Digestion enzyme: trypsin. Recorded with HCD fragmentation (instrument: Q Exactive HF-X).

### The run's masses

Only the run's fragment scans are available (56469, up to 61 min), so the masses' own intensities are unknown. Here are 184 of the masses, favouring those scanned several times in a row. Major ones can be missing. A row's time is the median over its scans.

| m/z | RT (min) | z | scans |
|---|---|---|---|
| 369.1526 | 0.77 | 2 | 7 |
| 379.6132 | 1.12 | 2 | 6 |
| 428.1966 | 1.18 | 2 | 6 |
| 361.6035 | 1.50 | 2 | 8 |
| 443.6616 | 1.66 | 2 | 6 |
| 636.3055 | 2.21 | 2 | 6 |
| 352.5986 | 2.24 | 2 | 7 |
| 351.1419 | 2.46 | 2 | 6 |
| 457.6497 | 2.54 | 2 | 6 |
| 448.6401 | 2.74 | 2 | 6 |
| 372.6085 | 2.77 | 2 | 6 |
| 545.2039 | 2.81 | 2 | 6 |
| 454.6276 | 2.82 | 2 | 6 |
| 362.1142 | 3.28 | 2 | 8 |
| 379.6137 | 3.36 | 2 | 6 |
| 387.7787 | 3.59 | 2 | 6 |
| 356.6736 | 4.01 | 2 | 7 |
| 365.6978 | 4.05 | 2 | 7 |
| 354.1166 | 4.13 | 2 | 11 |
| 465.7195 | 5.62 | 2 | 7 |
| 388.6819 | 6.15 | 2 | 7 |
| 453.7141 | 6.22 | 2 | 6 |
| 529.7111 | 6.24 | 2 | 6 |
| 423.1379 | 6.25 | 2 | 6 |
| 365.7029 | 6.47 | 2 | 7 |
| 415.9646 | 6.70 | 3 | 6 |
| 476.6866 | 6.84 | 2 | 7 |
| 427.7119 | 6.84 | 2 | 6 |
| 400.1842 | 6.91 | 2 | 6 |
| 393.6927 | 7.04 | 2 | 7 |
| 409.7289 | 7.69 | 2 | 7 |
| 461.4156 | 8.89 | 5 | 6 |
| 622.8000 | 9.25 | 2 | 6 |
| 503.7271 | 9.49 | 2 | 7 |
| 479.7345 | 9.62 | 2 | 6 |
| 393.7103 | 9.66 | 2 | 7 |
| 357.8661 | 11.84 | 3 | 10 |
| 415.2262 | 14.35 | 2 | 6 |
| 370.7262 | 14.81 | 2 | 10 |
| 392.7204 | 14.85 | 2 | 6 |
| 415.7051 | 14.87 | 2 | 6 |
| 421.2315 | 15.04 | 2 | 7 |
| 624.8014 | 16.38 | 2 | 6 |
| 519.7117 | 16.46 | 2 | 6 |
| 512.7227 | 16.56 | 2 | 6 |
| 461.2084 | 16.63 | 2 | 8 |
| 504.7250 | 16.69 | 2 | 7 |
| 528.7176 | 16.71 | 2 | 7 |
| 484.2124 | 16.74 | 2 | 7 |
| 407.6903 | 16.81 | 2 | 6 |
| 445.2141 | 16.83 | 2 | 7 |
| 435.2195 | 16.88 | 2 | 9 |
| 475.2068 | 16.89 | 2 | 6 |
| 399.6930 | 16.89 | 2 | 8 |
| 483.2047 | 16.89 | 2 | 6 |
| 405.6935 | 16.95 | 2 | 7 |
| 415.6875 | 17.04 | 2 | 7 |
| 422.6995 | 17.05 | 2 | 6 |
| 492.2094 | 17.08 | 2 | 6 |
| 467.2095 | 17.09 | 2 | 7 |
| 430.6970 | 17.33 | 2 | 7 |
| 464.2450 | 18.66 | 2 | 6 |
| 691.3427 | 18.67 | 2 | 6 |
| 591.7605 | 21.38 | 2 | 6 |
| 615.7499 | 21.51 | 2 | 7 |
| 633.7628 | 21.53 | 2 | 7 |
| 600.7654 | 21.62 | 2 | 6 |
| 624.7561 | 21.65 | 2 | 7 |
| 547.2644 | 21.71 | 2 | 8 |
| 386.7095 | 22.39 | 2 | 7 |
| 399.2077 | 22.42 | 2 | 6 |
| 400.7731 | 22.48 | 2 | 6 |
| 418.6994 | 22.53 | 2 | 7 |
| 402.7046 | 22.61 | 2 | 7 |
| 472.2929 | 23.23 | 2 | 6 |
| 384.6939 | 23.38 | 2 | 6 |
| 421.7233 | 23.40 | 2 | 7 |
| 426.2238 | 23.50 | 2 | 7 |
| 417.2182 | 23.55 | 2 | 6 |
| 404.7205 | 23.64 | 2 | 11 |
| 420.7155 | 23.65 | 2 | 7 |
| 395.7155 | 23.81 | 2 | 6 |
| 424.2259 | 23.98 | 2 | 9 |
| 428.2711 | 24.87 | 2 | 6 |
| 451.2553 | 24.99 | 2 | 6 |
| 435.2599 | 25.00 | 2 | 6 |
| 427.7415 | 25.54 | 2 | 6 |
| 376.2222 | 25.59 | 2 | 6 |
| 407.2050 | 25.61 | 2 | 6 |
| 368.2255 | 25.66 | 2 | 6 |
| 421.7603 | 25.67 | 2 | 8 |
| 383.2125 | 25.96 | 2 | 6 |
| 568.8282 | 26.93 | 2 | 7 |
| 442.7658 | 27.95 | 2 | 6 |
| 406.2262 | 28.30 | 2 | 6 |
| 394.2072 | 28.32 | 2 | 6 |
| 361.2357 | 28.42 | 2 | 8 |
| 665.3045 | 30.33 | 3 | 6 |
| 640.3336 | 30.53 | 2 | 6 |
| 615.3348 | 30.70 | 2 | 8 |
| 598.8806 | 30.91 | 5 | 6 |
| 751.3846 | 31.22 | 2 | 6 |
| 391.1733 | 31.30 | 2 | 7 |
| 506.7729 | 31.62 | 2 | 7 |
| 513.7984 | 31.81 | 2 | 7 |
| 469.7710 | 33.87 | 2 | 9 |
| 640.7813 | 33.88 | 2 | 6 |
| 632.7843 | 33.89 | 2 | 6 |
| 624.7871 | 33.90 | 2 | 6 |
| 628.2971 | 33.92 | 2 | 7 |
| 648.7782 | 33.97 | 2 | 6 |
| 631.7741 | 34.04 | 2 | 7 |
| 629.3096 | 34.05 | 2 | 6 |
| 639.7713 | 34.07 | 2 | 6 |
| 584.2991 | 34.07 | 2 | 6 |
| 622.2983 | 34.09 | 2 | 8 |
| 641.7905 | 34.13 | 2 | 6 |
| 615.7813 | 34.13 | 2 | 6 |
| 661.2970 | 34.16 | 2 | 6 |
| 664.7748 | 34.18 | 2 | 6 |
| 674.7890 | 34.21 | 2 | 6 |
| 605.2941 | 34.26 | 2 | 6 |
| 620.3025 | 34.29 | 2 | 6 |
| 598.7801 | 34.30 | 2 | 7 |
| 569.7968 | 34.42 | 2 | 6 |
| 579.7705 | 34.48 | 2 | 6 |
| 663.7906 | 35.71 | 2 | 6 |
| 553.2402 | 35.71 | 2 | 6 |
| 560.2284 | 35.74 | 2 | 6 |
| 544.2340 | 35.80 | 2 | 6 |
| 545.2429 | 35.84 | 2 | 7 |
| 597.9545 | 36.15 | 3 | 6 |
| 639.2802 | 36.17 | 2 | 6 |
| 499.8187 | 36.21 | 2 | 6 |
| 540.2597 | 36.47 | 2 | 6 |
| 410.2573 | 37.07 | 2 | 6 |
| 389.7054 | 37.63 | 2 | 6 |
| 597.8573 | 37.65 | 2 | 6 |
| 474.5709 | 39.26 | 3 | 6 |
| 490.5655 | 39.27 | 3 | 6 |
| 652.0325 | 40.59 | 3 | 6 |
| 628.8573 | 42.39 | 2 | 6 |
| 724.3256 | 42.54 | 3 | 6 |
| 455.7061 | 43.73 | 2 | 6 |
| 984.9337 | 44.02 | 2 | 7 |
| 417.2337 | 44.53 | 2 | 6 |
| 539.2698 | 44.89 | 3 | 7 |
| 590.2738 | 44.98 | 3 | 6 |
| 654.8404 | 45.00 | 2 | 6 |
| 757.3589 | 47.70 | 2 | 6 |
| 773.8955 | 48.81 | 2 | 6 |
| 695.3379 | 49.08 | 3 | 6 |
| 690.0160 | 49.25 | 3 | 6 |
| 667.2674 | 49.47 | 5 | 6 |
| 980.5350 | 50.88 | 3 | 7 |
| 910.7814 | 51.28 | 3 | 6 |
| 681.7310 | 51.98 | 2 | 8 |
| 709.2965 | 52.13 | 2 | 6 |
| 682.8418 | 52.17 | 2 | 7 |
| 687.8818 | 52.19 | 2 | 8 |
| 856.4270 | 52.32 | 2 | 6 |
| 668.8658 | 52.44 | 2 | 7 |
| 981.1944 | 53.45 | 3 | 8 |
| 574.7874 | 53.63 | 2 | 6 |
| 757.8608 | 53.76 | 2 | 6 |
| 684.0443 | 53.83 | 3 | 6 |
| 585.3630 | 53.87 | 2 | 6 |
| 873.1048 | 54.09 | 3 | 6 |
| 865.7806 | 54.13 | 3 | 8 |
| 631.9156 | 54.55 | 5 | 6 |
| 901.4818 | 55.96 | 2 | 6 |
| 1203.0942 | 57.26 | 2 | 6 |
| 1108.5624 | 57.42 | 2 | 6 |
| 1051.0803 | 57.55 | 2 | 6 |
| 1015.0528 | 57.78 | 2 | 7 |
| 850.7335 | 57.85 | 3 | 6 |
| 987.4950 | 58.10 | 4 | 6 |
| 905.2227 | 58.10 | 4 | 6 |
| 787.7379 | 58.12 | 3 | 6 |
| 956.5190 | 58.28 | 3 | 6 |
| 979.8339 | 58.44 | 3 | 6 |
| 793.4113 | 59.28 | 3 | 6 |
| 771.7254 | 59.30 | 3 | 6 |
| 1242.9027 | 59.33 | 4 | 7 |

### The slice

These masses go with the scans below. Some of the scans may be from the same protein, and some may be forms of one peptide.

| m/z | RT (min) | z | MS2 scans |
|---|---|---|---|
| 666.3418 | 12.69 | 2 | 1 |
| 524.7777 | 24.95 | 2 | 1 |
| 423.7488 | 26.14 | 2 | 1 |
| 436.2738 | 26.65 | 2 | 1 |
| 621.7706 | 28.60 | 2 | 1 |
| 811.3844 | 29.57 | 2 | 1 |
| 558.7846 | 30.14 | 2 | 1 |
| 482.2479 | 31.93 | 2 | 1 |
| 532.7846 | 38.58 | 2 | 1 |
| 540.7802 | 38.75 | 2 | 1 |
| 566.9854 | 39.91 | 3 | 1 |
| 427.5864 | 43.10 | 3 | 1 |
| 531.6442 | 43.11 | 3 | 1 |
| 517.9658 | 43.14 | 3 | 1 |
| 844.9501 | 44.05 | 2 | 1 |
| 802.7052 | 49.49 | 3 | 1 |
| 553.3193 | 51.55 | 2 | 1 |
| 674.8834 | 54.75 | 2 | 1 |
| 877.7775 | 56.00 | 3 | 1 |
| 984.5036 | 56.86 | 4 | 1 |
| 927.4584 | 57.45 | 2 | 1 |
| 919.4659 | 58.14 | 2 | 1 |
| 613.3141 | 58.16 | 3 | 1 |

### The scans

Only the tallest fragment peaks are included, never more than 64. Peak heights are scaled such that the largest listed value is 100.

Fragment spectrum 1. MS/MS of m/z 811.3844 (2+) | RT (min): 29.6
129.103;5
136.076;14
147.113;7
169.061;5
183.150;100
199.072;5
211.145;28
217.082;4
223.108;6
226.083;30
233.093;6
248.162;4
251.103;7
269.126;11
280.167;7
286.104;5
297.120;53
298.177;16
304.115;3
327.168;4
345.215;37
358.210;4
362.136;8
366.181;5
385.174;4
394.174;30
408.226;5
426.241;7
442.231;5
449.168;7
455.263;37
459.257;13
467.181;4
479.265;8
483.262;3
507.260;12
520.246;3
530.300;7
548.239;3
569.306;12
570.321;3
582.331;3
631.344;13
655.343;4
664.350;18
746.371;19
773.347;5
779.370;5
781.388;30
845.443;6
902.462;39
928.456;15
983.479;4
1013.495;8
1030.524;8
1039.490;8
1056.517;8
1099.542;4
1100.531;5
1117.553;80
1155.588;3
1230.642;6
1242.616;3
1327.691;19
Suggested sequence: YSESVQFPDNPPNK (0.99)
Annotated peaks:
- 129.103: y1-18
- 136.076: Y immonium
- 147.113: y1
- 223.108: a2
- 233.093: b2-18
- 251.103: b2
- 286.104: int SES-18
- 304.115: int SES
- 358.210: y3
- 362.136: b3-18
- 449.168: b4-18
- 455.263: y4
- 467.181: b4
- 520.246: y9-17^2
- 548.239: b5-18
- 569.306: y5
- 781.388: y7
- 928.456: y8
- 1039.490: y9-17
- 1056.517: y9
- 1155.588: y10
- 1242.616: y11

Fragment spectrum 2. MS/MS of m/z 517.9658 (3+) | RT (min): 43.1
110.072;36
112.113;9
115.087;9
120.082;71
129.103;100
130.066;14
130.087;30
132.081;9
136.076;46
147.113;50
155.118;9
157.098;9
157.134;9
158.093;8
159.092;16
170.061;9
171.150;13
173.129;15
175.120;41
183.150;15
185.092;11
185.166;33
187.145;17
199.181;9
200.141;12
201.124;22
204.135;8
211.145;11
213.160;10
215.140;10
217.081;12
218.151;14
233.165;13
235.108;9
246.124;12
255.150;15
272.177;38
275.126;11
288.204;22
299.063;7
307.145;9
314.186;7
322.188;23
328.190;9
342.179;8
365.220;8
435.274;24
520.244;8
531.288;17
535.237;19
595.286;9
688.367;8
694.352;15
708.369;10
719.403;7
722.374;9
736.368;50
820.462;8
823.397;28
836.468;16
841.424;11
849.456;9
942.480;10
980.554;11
Suggested sequence: KSEVKP[Oxidation]FEIIFAK (0.35)
Annotated peaks:
- 120.082: F immonium
- 129.103: y1-18
- 130.087: y1-17
- 147.113: y1
- 200.141: y2-18
- 201.124: y2-17
- 218.151: y2
- 365.220: y3
- 980.554: y8

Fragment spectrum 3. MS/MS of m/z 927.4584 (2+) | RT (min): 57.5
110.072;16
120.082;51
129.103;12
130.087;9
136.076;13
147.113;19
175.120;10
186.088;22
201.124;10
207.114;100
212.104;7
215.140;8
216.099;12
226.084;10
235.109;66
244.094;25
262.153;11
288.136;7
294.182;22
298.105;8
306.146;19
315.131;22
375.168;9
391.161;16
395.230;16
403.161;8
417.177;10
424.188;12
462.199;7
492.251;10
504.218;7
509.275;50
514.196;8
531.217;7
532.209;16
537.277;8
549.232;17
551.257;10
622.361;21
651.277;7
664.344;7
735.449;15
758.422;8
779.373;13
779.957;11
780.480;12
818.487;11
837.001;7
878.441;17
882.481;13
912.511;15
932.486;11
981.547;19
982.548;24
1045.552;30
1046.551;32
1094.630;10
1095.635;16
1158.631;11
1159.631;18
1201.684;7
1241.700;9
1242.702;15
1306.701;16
Suggested sequence: SFANEFLYM[Oxidation]LINTFK (0.90)
Annotated peaks:
- 120.082: F immonium
- 129.103: y1-18
- 130.087: y1-17
- 136.076: Y immonium
- 147.113: y1
- 186.088: int AN
- 207.114: a2
- 216.099: int NT
- 226.084: int NE-18
- 235.109: b2
- 244.094: int NE
- 288.136: b3-18
- 294.182: y2
- 306.146: b3
- 315.131: int ANE
- 391.161: int NEF
- 395.230: y3
- 403.161: b4-17
- 462.199: int FANE
- 492.251: y4-17
- 509.275: y4
- 531.217: b5-18
- 532.209: b5-17
- 537.277: int LYM[Oxidation]L
- 549.232: b5
- 622.361: y5
- 735.449: y6
- 882.481: y7
- 981.547: y8-64
- 1045.552: y8
- 1046.551: y8 M+1
- 1094.630: y9-64
- 1158.631: y9
- 1241.700: y10-64

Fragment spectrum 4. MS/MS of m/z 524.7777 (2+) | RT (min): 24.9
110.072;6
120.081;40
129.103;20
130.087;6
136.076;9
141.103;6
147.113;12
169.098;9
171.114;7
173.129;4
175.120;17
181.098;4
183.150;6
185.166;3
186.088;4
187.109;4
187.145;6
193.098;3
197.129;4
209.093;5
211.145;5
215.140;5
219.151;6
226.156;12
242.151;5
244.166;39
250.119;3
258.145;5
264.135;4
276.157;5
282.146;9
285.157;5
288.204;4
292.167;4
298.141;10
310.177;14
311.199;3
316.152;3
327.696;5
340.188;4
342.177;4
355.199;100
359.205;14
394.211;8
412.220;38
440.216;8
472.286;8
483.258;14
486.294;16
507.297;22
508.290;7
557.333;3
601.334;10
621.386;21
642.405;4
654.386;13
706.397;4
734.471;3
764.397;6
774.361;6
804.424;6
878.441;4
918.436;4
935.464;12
Suggested sequence: IGNYEIPSR (0.99)
Annotated peaks:
- 136.076: Y immonium
- 171.114: b2
- 175.120: y1
- 285.157: b3
- 292.167: y5-18^2
- 342.177: y3-17
- 359.205: y3
- 472.286: y4
- 601.334: y5
- 764.397: y6
- 878.441: y7
- 918.436: y8-17
- 935.464: y8

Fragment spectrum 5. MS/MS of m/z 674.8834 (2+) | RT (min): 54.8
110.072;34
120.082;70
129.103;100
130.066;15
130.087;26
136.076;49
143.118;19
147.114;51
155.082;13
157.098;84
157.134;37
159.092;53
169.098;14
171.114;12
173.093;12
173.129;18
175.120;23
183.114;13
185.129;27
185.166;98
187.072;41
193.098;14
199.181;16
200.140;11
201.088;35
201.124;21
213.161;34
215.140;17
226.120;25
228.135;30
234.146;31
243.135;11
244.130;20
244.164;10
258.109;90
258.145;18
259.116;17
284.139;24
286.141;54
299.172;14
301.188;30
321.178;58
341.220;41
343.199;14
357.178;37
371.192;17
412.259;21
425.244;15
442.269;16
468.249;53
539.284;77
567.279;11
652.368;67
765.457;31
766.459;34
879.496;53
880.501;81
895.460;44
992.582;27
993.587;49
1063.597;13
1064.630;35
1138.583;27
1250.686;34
Suggested sequence: VGEALNLLAFSSK (0.99)
Annotated peaks:
- 120.082: F immonium
- 129.103: a2
- 130.087: y1-17
- 147.114: y1
- 157.098: b2
- 234.146: y2
- 258.109: int GEA
- 258.145: a3
- 286.141: b3
- 299.172: int ALN
- 321.178: y3
- 341.220: int LNL
- 357.178: b4
- 371.192: int GEAL
- 412.259: int ALNL
- 468.249: y4
- 539.284: y5
- 567.279: b6-17
- 652.368: y6
- 765.457: y7
- 879.496: y8
- 992.582: y9

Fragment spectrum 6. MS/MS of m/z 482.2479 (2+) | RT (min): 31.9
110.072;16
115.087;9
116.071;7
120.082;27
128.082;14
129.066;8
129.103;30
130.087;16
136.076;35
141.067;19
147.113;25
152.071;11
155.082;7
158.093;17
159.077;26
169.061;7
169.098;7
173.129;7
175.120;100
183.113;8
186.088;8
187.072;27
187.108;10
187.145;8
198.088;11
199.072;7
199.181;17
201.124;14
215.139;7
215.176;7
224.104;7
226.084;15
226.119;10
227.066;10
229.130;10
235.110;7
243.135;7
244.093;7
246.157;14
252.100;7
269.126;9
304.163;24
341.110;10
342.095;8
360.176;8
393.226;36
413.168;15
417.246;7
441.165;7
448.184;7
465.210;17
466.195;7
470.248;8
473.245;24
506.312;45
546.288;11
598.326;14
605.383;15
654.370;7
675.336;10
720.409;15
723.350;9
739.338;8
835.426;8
Suggested sequence: QDDVLFAR (0.90)
Annotated peaks:
- 120.082: F immonium
- 158.093: y1-17
- 175.120: y1
- 226.084: b2-18
- 227.066: b2-17
- 229.130: y2-17
- 244.093: b2
- 246.157: y2
- 341.110: b3-18
- 342.095: b3-17
- 393.226: y3
- 441.165: b4-17
- 473.245: precursor-18^2
- 506.312: y4
- 605.383: y5
- 720.409: y6
- 835.426: y7

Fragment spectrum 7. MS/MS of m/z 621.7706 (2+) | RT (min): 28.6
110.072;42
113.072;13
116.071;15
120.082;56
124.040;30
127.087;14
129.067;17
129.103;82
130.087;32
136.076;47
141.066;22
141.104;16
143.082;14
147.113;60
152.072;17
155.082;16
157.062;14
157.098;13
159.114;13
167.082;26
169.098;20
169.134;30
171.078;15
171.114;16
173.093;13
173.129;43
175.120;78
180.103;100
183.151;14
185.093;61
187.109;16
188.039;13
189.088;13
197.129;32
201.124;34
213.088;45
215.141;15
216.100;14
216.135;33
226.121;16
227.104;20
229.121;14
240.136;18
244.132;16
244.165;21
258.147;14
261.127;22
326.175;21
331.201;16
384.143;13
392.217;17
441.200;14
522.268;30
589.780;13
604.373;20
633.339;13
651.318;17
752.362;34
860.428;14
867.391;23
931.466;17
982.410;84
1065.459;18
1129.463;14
Suggested sequence: IM[Oxidation]DDTEAFER (0.99)
Annotated peaks:
- 120.082: F immonium
- 175.120: y1
- 197.129: b2-64
- 261.127: b2
- 522.268: y4
- 651.318: y5
- 752.362: y6
- 867.391: y7
- 982.410: y8
- 1065.459: y9-64
- 1129.463: y9

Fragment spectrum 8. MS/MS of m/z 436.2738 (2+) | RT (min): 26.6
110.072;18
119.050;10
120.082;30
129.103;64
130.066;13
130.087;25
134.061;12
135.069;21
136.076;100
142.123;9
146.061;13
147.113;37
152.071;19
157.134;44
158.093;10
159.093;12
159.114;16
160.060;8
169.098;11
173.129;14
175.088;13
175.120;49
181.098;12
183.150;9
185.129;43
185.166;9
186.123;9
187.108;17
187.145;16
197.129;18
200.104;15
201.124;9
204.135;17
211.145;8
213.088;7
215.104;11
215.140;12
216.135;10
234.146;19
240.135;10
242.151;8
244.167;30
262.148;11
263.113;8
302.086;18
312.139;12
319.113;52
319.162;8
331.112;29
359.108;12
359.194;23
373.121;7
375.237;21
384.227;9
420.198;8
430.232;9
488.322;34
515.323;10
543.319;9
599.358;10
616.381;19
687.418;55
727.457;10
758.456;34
Suggested sequence: LAAQILSR (0.99)
Annotated peaks:
- 157.134: a2
- 158.093: y1-17
- 175.120: y1
- 185.129: b2
- 375.237: y3
- 384.227: b4
- 488.322: y4
- 599.358: y5-17
- 616.381: y5
- 687.418: y6
- 758.456: y7

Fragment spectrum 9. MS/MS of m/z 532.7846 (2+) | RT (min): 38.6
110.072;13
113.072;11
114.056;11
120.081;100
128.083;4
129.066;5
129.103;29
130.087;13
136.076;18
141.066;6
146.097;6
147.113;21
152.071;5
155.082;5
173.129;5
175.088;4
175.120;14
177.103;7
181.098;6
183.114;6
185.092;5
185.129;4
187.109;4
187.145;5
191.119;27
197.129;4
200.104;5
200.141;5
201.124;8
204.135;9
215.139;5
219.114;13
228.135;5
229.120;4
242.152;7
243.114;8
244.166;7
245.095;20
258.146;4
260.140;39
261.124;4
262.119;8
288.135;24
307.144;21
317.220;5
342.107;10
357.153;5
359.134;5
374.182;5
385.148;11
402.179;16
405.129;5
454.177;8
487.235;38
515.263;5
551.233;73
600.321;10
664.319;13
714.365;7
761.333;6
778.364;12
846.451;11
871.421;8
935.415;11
Suggested sequence: AFAQQW[Oxidation]LGK (0.50)
Annotated peaks:
- 120.081: F immonium
- 129.103: y1-18
- 130.087: y1-17
- 147.113: y1
- 187.109: y2-17
- 191.119: a2
- 204.135: y2
- 219.114: b2
- 317.220: y3
- 846.451: y7

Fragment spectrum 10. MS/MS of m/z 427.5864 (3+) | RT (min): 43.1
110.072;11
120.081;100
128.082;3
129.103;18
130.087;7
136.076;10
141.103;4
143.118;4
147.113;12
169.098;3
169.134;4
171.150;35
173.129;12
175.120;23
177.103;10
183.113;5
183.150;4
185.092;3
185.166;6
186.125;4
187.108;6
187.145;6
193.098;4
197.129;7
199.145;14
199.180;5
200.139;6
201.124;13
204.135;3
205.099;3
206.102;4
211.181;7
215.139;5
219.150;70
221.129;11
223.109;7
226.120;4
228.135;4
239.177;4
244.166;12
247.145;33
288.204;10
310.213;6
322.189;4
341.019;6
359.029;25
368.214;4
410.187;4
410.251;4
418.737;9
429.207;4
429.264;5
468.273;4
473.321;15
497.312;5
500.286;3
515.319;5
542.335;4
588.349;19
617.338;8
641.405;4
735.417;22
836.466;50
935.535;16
Suggested sequence: VFVVTFDK[Carbamidomethyl]IR (0.75)
Annotated peaks:
- 120.081: F immonium
- 171.150: int VV-28
- 173.129: int VT-28
- 175.120: y1
- 183.113: int VT-18
- 199.145: int VV
- 201.124: int VT
- 219.150: a2
- 247.145: b2
- 288.204: y2
- 368.214: y5^2
- 418.737: y6^2
- 468.273: y7^2
- 473.321: y3
- 588.349: y4
- 735.417: y5
- 836.466: y6
- 935.535: y7

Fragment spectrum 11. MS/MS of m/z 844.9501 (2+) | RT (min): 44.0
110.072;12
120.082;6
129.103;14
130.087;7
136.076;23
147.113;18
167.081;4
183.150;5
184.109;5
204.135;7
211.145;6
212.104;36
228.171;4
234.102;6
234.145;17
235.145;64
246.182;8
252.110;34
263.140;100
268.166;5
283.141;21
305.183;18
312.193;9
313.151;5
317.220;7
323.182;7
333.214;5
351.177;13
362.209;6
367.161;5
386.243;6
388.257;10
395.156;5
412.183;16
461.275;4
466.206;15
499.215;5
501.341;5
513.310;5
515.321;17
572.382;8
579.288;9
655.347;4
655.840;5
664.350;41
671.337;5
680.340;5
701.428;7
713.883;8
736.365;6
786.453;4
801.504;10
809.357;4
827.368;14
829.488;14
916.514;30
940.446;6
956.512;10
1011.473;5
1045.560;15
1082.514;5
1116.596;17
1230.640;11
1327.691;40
Suggested sequence: YVVPNAESGAEALAAVK (0.99)
Annotated peaks:
- 129.103: y1-18
- 130.087: y1-17
- 136.076: Y immonium
- 147.113: y1
- 184.109: int PN-28
- 212.104: int PN
- 228.171: y2-18
- 235.145: a2
- 246.182: y2
- 263.140: b2
- 283.141: int PNA
- 317.220: y3
- 362.209: b3
- 388.257: y4
- 412.183: int PNAE
- 499.215: int PNAES
- 501.341: y5
- 572.382: y6
- 655.347: y14-18^2
- 655.840: y14-17^2
- 664.350: y14^2
- 701.428: y7
- 713.883: y15^2
- 829.488: y9
- 916.514: y10
- 1045.560: y11
- 1116.596: y12
- 1230.640: y13
- 1327.691: y14

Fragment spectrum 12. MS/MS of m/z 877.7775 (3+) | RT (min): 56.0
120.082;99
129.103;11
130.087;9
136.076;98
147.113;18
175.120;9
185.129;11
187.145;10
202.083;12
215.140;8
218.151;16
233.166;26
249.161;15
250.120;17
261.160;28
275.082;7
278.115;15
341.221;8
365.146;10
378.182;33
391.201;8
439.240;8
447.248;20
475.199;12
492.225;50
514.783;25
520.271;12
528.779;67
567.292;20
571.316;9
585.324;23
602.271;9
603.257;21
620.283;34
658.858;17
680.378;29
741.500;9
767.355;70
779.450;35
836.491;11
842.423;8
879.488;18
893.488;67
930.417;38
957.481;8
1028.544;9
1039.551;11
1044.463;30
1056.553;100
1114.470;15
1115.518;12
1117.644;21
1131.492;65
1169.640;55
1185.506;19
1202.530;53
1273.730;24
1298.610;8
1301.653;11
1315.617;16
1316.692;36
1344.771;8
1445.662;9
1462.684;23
Suggested sequence: TLSHQLVNYIFLASNYFQNC[Carbamidomethyl]AK (0.99)
Annotated peaks:
- 120.082: F immonium
- 129.103: y1-18
- 130.087: y1-17
- 136.076: Y immonium
- 147.113: y1
- 185.129: int LA
- 187.145: a2
- 202.083: int SN
- 215.140: b2
- 218.151: y2
- 233.166: int IF-28
- 250.120: int NY-28
- 261.160: int IF
- 275.082: int NC[Carbamidomethyl]
- 278.115: int NY
- 341.221: int QLV
- 365.146: int SNY
- 378.182: y3
- 391.201: int NYI
- 447.248: b8^2
- 475.199: y4-17
- 492.225: y4
- 520.271: b9-17^2
- 528.779: b9^2
- 567.292: b5
- 585.324: b10^2
- 603.257: y5-17
- 620.283: y5
- 658.858: b11^2
- 680.378: b6
- 767.355: y6
- 779.450: b7
- 893.488: b8
- 930.417: y7
- 1044.463: y8
- 1056.553: b9
- 1114.470: y9-17
- 1131.492: y9
- 1169.640: b10
- 1185.506: y10-17
- 1202.530: y10
- 1315.617: y11
- 1445.662: y12-17
- 1462.684: y12

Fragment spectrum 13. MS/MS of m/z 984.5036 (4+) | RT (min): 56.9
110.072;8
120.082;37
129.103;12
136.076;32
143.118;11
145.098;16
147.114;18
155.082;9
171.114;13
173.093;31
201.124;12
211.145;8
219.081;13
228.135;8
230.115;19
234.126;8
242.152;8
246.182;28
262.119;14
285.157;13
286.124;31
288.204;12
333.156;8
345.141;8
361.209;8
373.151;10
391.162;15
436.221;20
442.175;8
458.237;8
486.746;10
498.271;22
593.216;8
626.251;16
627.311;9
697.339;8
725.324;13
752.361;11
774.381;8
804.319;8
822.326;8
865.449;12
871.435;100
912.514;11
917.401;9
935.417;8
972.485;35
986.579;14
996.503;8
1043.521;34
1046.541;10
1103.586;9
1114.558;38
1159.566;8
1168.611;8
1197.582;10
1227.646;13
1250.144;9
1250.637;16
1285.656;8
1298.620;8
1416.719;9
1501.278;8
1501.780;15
Suggested sequence: ATMSSDTQLGLNFAYMLTNHVGIELLAATPFEHDVK (0.90)
Annotated peaks:
- 110.072: H immonium
- 120.082: F immonium
- 129.103: y1-18
- 136.076: Y immonium
- 143.118: int LG-28
- 145.098: a2
- 147.114: y1
- 155.082: b2-18
- 171.114: int LG
- 173.093: b2
- 219.081: int MS
- 228.135: int LN
- 230.115: int TQ
- 234.126: int NF-28
- 242.152: int QL
- 246.182: y2
- 262.119: int NF
- 285.157: int GLN
- 286.124: b3-18
- 333.156: int NFA
- 345.141: int DTQ
- 361.209: y3
- 391.162: b4
- 436.221: y7^2
- 486.746: y8^2
- 498.271: y4
- 627.311: y5
- 725.324: int PFEHDV
- 774.381: y6
- 804.319: b8-18
- 822.326: b8
- 871.435: y7
- 917.401: b9-18
- 935.417: b9
- 972.485: y8
- 1043.521: y9
- 1114.558: y10
- 1227.646: y11

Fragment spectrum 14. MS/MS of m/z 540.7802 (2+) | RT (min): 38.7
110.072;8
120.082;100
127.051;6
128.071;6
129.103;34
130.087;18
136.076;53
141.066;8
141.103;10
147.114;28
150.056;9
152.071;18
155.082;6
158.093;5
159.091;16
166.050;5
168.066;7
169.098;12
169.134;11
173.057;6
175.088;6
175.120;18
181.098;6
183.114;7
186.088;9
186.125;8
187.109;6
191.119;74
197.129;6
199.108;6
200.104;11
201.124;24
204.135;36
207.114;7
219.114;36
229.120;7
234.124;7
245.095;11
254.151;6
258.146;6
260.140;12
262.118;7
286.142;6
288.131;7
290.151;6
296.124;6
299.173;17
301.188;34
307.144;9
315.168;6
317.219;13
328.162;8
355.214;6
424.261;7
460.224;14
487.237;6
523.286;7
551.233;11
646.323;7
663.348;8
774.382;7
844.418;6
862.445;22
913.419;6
Suggested sequence: AFAQQW[Dioxidation]LGK (0.90)
Annotated peaks:
- 120.082: F immonium
- 129.103: y1-18
- 130.087: y1-17
- 147.114: y1
- 159.091: W immonium
- 186.125: y2-18
- 187.109: y2-17
- 191.119: a2
- 200.104: int AQ
- 204.135: y2
- 219.114: b2
- 290.151: b3
- 317.219: y3
- 328.162: int AQQ
- 460.224: int QW[Dioxidation]L
- 646.323: y5-17
- 663.348: y5
- 774.382: y6-17
- 862.445: y7

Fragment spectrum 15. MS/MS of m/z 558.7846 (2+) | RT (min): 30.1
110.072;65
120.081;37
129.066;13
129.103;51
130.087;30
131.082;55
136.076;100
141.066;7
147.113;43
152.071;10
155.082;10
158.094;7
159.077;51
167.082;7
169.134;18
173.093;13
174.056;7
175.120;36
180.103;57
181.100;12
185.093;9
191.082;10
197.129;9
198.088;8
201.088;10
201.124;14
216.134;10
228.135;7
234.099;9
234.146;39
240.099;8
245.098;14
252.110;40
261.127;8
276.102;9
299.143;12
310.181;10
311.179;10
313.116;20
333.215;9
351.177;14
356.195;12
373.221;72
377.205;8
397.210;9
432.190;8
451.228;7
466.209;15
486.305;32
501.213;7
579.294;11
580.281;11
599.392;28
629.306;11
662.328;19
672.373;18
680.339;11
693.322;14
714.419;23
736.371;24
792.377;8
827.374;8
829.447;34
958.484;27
Suggested sequence: SAEDDLLPTR (0.99)
Annotated peaks:
- 131.082: a2
- 141.066: b2-18
- 158.094: y1-17
- 159.077: b2
- 175.120: y1
- 356.195: y3-17
- 373.221: y3
- 486.305: y4
- 599.392: y5
- 714.419: y6
- 829.447: y7
- 958.484: y8

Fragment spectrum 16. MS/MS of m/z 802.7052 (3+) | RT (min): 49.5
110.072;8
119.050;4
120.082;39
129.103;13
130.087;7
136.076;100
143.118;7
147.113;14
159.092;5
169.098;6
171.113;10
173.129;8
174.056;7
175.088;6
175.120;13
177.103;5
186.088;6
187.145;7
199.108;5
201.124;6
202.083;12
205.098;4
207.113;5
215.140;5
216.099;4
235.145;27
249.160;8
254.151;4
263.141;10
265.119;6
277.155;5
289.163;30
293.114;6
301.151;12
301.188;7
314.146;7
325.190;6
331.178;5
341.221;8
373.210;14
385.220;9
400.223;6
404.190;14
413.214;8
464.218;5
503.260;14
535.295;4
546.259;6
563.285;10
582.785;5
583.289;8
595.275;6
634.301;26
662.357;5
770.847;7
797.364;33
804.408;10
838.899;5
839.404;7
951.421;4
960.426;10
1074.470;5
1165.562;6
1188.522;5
Suggested sequence: YVSNVVYEYTNNYYMVDNR (0.90)
Annotated peaks:
- 136.076: Y immonium
- 175.120: y1
- 202.083: int SN
- 216.099: int TN
- 235.145: a2
- 263.141: b2
- 265.119: int YT
- 289.163: y2
- 293.114: int YE
- 301.151: int VSN
- 400.223: int VSNV
- 404.190: y3
- 464.218: b4
- 503.260: y4
- 546.259: b5-17
- 563.285: b5
- 634.301: y5
- 662.357: b6
- 797.364: y6
- 960.426: y7
- 1074.470: y8
- 1188.522: y9

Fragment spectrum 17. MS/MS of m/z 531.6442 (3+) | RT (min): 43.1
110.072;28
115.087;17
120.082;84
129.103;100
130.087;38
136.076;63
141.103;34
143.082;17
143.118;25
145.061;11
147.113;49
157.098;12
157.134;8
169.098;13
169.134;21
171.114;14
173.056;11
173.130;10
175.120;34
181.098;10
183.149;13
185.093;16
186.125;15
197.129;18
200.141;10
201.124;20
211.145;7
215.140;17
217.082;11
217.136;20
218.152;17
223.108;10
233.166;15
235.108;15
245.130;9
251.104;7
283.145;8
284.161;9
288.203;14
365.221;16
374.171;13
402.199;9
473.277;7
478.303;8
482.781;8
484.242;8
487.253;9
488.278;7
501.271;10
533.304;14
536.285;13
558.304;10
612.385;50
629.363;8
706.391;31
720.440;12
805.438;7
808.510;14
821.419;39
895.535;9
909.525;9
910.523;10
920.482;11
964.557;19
Suggested sequence: K[Carbamidomethyl]SEVKPFEIIFAK (0.60) / [Carbamidomethyl]-KSEVKPFEIIFAK (0.10)
The fragments leave the site open.
Annotated peaks under the best match:
- 120.082: F immonium
- 129.103: y1-18
- 130.087: y1-17
- 147.113: y1
- 200.141: y2-18
- 201.124: y2-17
- 218.152: y2
- 365.221: y3
- 374.171: int PFE
- 402.199: b3
- 473.277: a4
- 478.303: y4
- 482.781: y8^2
- 484.242: b4-17
- 501.271: b4
- 558.304: b9^2
- 629.363: b5
- 720.440: y6
- 964.557: y8

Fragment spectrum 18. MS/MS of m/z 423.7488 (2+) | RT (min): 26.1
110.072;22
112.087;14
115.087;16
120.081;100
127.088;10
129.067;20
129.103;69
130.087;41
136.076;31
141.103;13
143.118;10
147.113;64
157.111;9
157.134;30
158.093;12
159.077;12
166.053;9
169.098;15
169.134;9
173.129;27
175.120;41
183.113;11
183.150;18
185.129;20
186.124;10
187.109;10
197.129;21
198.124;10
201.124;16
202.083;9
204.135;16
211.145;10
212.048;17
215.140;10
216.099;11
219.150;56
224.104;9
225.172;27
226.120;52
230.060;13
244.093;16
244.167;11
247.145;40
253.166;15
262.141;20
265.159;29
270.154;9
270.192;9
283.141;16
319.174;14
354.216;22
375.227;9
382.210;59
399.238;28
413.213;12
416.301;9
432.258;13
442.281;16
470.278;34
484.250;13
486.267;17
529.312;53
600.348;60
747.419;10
Suggested sequence: VFAPISGR (0.99)
Annotated peaks:
- 112.087: R-17 immonium
- 120.081: F immonium
- 158.093: y1-17
- 175.120: y1
- 219.150: a2
- 247.145: b2
- 265.159: y5^2
- 319.174: y3
- 432.258: y4
- 529.312: y5
- 600.348: y6
- 747.419: y7

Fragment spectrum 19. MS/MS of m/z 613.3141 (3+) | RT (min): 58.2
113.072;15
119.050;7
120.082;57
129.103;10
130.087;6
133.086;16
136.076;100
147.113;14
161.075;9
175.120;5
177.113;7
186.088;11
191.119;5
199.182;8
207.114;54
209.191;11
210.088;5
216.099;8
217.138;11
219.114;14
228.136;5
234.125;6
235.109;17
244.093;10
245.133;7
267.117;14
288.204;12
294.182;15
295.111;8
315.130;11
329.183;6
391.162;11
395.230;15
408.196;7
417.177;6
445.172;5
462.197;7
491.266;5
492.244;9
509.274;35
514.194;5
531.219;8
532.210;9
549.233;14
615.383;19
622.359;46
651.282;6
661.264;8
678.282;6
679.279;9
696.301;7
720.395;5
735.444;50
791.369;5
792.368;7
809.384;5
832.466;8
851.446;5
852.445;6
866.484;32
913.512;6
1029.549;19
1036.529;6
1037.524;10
Relative to scan 3, the neutral mass is about 15.98 Da lighter. Shared peaks include that scan's b2, b5, y1, y2, y3, y4, y5 and y6. Shifted by that mass: scan 3's y7 to 866.484, y8 to 1029.549.
Suggested sequence: SFANEFLYMLINTFK (0.99)
Annotated peaks:
- 120.082: F immonium
- 129.103: y1-18
- 130.087: y1-17
- 136.076: Y immonium
- 147.113: y1
- 186.088: int AN
- 191.119: int FA-28
- 207.114: a2
- 216.099: int NT
- 217.138: int ML-28
- 219.114: int FA
- 228.136: int IN
- 235.109: b2
- 244.093: int NE
- 245.133: int ML
- 267.117: int YM-28
- 294.182: y2
- 295.111: int YM
- 315.130: int ANE
- 329.183: int INT
- 391.162: int NEF
- 395.230: y3
- 408.196: int LYM
- 462.197: int FANE
- 491.266: y4-18
- 492.244: y4-17
- 509.274: y4
- 531.219: b5-18
- 532.210: b5-17
- 549.233: b5
- 622.359: y5
- 679.279: b6-17
- 696.301: b6
- 735.444: y6
- 791.369: b7-18
- 809.384: b7
- 866.484: y7
- 1029.549: y8

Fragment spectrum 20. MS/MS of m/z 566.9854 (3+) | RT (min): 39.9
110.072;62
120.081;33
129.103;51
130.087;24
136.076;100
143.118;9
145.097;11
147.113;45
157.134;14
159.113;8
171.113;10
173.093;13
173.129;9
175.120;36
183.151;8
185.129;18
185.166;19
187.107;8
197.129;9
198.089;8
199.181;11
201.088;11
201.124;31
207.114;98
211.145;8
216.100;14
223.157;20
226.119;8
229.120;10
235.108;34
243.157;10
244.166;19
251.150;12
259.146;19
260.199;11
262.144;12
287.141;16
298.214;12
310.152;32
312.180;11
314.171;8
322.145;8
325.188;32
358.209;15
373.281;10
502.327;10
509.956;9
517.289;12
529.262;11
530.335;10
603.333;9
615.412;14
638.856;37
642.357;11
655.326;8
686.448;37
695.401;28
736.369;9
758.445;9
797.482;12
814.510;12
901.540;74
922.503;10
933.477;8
Suggested sequence: TAHIALLLYADGERR (0.90)
Annotated peaks:
- 110.072: H immonium
- 136.076: Y immonium
- 145.097: a2
- 173.093: b2
- 175.120: y1
- 259.146: y4^2
- 298.214: int IAL
- 310.152: b3
- 517.289: y4
- 603.333: y10^2
- 638.856: y11^2
- 695.401: y12^2

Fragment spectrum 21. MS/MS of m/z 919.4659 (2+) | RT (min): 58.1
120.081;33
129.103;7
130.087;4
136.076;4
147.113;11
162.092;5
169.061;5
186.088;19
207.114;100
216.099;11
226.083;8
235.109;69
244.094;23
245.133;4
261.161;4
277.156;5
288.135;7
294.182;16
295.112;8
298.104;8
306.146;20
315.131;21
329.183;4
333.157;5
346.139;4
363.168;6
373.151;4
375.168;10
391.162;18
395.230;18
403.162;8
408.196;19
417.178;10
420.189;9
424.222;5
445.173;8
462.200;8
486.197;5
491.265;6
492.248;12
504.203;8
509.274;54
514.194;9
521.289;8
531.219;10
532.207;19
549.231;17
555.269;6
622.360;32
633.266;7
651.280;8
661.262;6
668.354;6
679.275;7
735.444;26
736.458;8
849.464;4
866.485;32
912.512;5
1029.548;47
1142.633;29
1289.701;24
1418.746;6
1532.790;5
Same neutral mass as scan 19, at another charge and at about the same time. The peaks in common include that scan's y1, y2, y3, y4, y5, y6, y7 and y8.
Suggested sequence: SFANEFLYMLINTFK (0.99)
Annotated peaks:
- 120.081: F immonium
- 129.103: y1-18
- 130.087: y1-17
- 136.076: Y immonium
- 147.113: y1
- 186.088: int AN
- 207.114: a2
- 216.099: int NT
- 226.083: int NE-18
- 235.109: b2
- 244.094: int NE
- 245.133: int ML
- 261.161: int FL
- 277.156: y2-17
- 288.135: b3-18
- 294.182: y2
- 295.112: int YM
- 306.146: b3
- 315.131: int ANE
- 329.183: int INT
- 333.157: int FAN
- 363.168: int NTF
- 373.151: int NEF-18
- 391.162: int NEF
- 395.230: y3
- 403.162: b4-17
- 408.196: int LYM
- 420.189: b4
- 424.222: int FLY
- 462.200: int FANE
- 491.265: y4-18
- 492.248: y4-17
- 509.274: y4
- 531.219: b5-18
- 532.207: b5-17
- 549.231: b5
- 555.269: int FLYM
- 622.360: y5
- 679.275: b6-17
- 735.444: y6
- 849.464: y7-17
- 866.485: y7
- 1029.548: y8
- 1142.633: y9
- 1289.701: y10
- 1418.746: y11
- 1532.790: y12

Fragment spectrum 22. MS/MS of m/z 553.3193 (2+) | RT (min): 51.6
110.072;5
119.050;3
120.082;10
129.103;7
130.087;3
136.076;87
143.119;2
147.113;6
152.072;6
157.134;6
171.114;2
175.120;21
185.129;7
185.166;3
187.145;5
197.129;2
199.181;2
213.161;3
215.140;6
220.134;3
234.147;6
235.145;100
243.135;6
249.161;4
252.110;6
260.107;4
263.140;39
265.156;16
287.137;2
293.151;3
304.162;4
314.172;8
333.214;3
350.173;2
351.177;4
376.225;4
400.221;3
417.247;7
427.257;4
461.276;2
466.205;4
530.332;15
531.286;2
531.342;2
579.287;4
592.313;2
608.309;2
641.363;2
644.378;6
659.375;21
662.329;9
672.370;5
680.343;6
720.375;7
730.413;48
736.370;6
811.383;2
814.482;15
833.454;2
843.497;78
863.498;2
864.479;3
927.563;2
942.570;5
Suggested sequence: YVIAELLER (0.99)
Annotated peaks:
- 136.076: Y immonium
- 157.134: int IA-28
- 175.120: y1
- 185.129: int IA
- 185.166: int VI-28
- 213.161: int VI
- 215.140: int EL-28
- 235.145: a2
- 243.135: int EL
- 263.140: b2
- 287.137: y2-17
- 304.162: y2
- 314.172: int IAE
- 376.225: b3
- 400.221: y3-17
- 417.247: y3
- 427.257: int IAEL
- 530.332: y4
- 641.363: y5-18
- 659.375: y5
- 730.413: y6
- 843.497: y7
- 942.570: y8
Likely co-fragmented peptide: GGHVDLTM[Oxidation]LGAMQVSK (3+, m/z 553.95): y1 147.113, y2 234.147, b3 252.110, y3 333.214, b4 351.177, y4 461.276, b5 466.205, b6 579.287, y5 592.313, b7 680.343, y7 720.375, y8 833.454

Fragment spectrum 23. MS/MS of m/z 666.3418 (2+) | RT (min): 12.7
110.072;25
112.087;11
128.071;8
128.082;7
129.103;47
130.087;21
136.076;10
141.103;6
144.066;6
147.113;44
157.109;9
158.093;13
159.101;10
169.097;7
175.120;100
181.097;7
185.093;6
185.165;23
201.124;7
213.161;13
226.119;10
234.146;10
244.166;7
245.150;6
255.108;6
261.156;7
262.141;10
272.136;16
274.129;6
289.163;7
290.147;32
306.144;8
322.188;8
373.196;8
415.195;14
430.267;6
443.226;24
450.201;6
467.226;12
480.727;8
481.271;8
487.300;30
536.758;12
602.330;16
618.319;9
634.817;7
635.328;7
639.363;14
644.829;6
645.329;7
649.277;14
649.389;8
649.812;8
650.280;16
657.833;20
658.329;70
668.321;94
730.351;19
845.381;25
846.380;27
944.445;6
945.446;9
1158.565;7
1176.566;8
Suggested sequence: RAQTSADDVVNR (0.90)
Annotated peaks:
- 112.087: R-17 immonium
- 157.109: y1-18
- 158.093: y1-17
- 175.120: y1
- 272.136: y2-17
- 289.163: y2
- 487.300: y4
- 602.330: y5
- 657.833: precursor-17^2
- 730.351: b7
- 845.381: b8
- 846.380: b8 M+1
- 944.445: b9

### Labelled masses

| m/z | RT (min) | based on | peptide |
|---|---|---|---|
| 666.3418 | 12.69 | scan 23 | RAQTSADDVVNR |
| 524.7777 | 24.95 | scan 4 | IGNYEIPSR |
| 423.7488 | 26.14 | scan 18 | VFAPISGR |
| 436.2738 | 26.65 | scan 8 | LAAQILSR |
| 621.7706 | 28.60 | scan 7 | IM[Oxidation]DDTEAFER |
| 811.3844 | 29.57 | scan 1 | YSESVQFPDNPPNK |
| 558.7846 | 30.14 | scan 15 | SAEDDLLPTR |
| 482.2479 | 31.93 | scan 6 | QDDVLFAR |
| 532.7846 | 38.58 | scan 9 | AFAQQW[Oxidation]LGK (only a guess) |
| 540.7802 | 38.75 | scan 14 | AFAQQW[Dioxidation]LGK |
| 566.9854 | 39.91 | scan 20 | TAHIALLLYADGERR |
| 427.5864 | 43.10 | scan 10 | VFVVTFDK[Carbamidomethyl]IR (uncertain) |
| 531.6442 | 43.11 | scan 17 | K[Carbamidomethyl]SEVKPFEIIFAK (uncertain) |
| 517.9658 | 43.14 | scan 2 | KSEVKP[Oxidation]FEIIFAK (only a guess) |
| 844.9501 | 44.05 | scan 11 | YVVPNAESGAEALAAVK |
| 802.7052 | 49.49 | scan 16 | YVSNVVYEYTNNYYMVDNR |
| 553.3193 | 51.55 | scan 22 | YVIAELLER |
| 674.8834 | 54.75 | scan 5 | VGEALNLLAFSSK |
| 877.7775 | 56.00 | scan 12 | TLSHQLVNYIFLASNYFQNC[Carbamidomethyl]AK |
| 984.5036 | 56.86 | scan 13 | ATMSSDTQLGLNFAYMLTNHVGIELLAATPFEHDVK |
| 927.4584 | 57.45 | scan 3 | SFANEFLYM[Oxidation]LINTFK |
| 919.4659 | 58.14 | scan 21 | SFANEFLYMLINTFK |
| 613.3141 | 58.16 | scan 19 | SFANEFLYMLINTFK |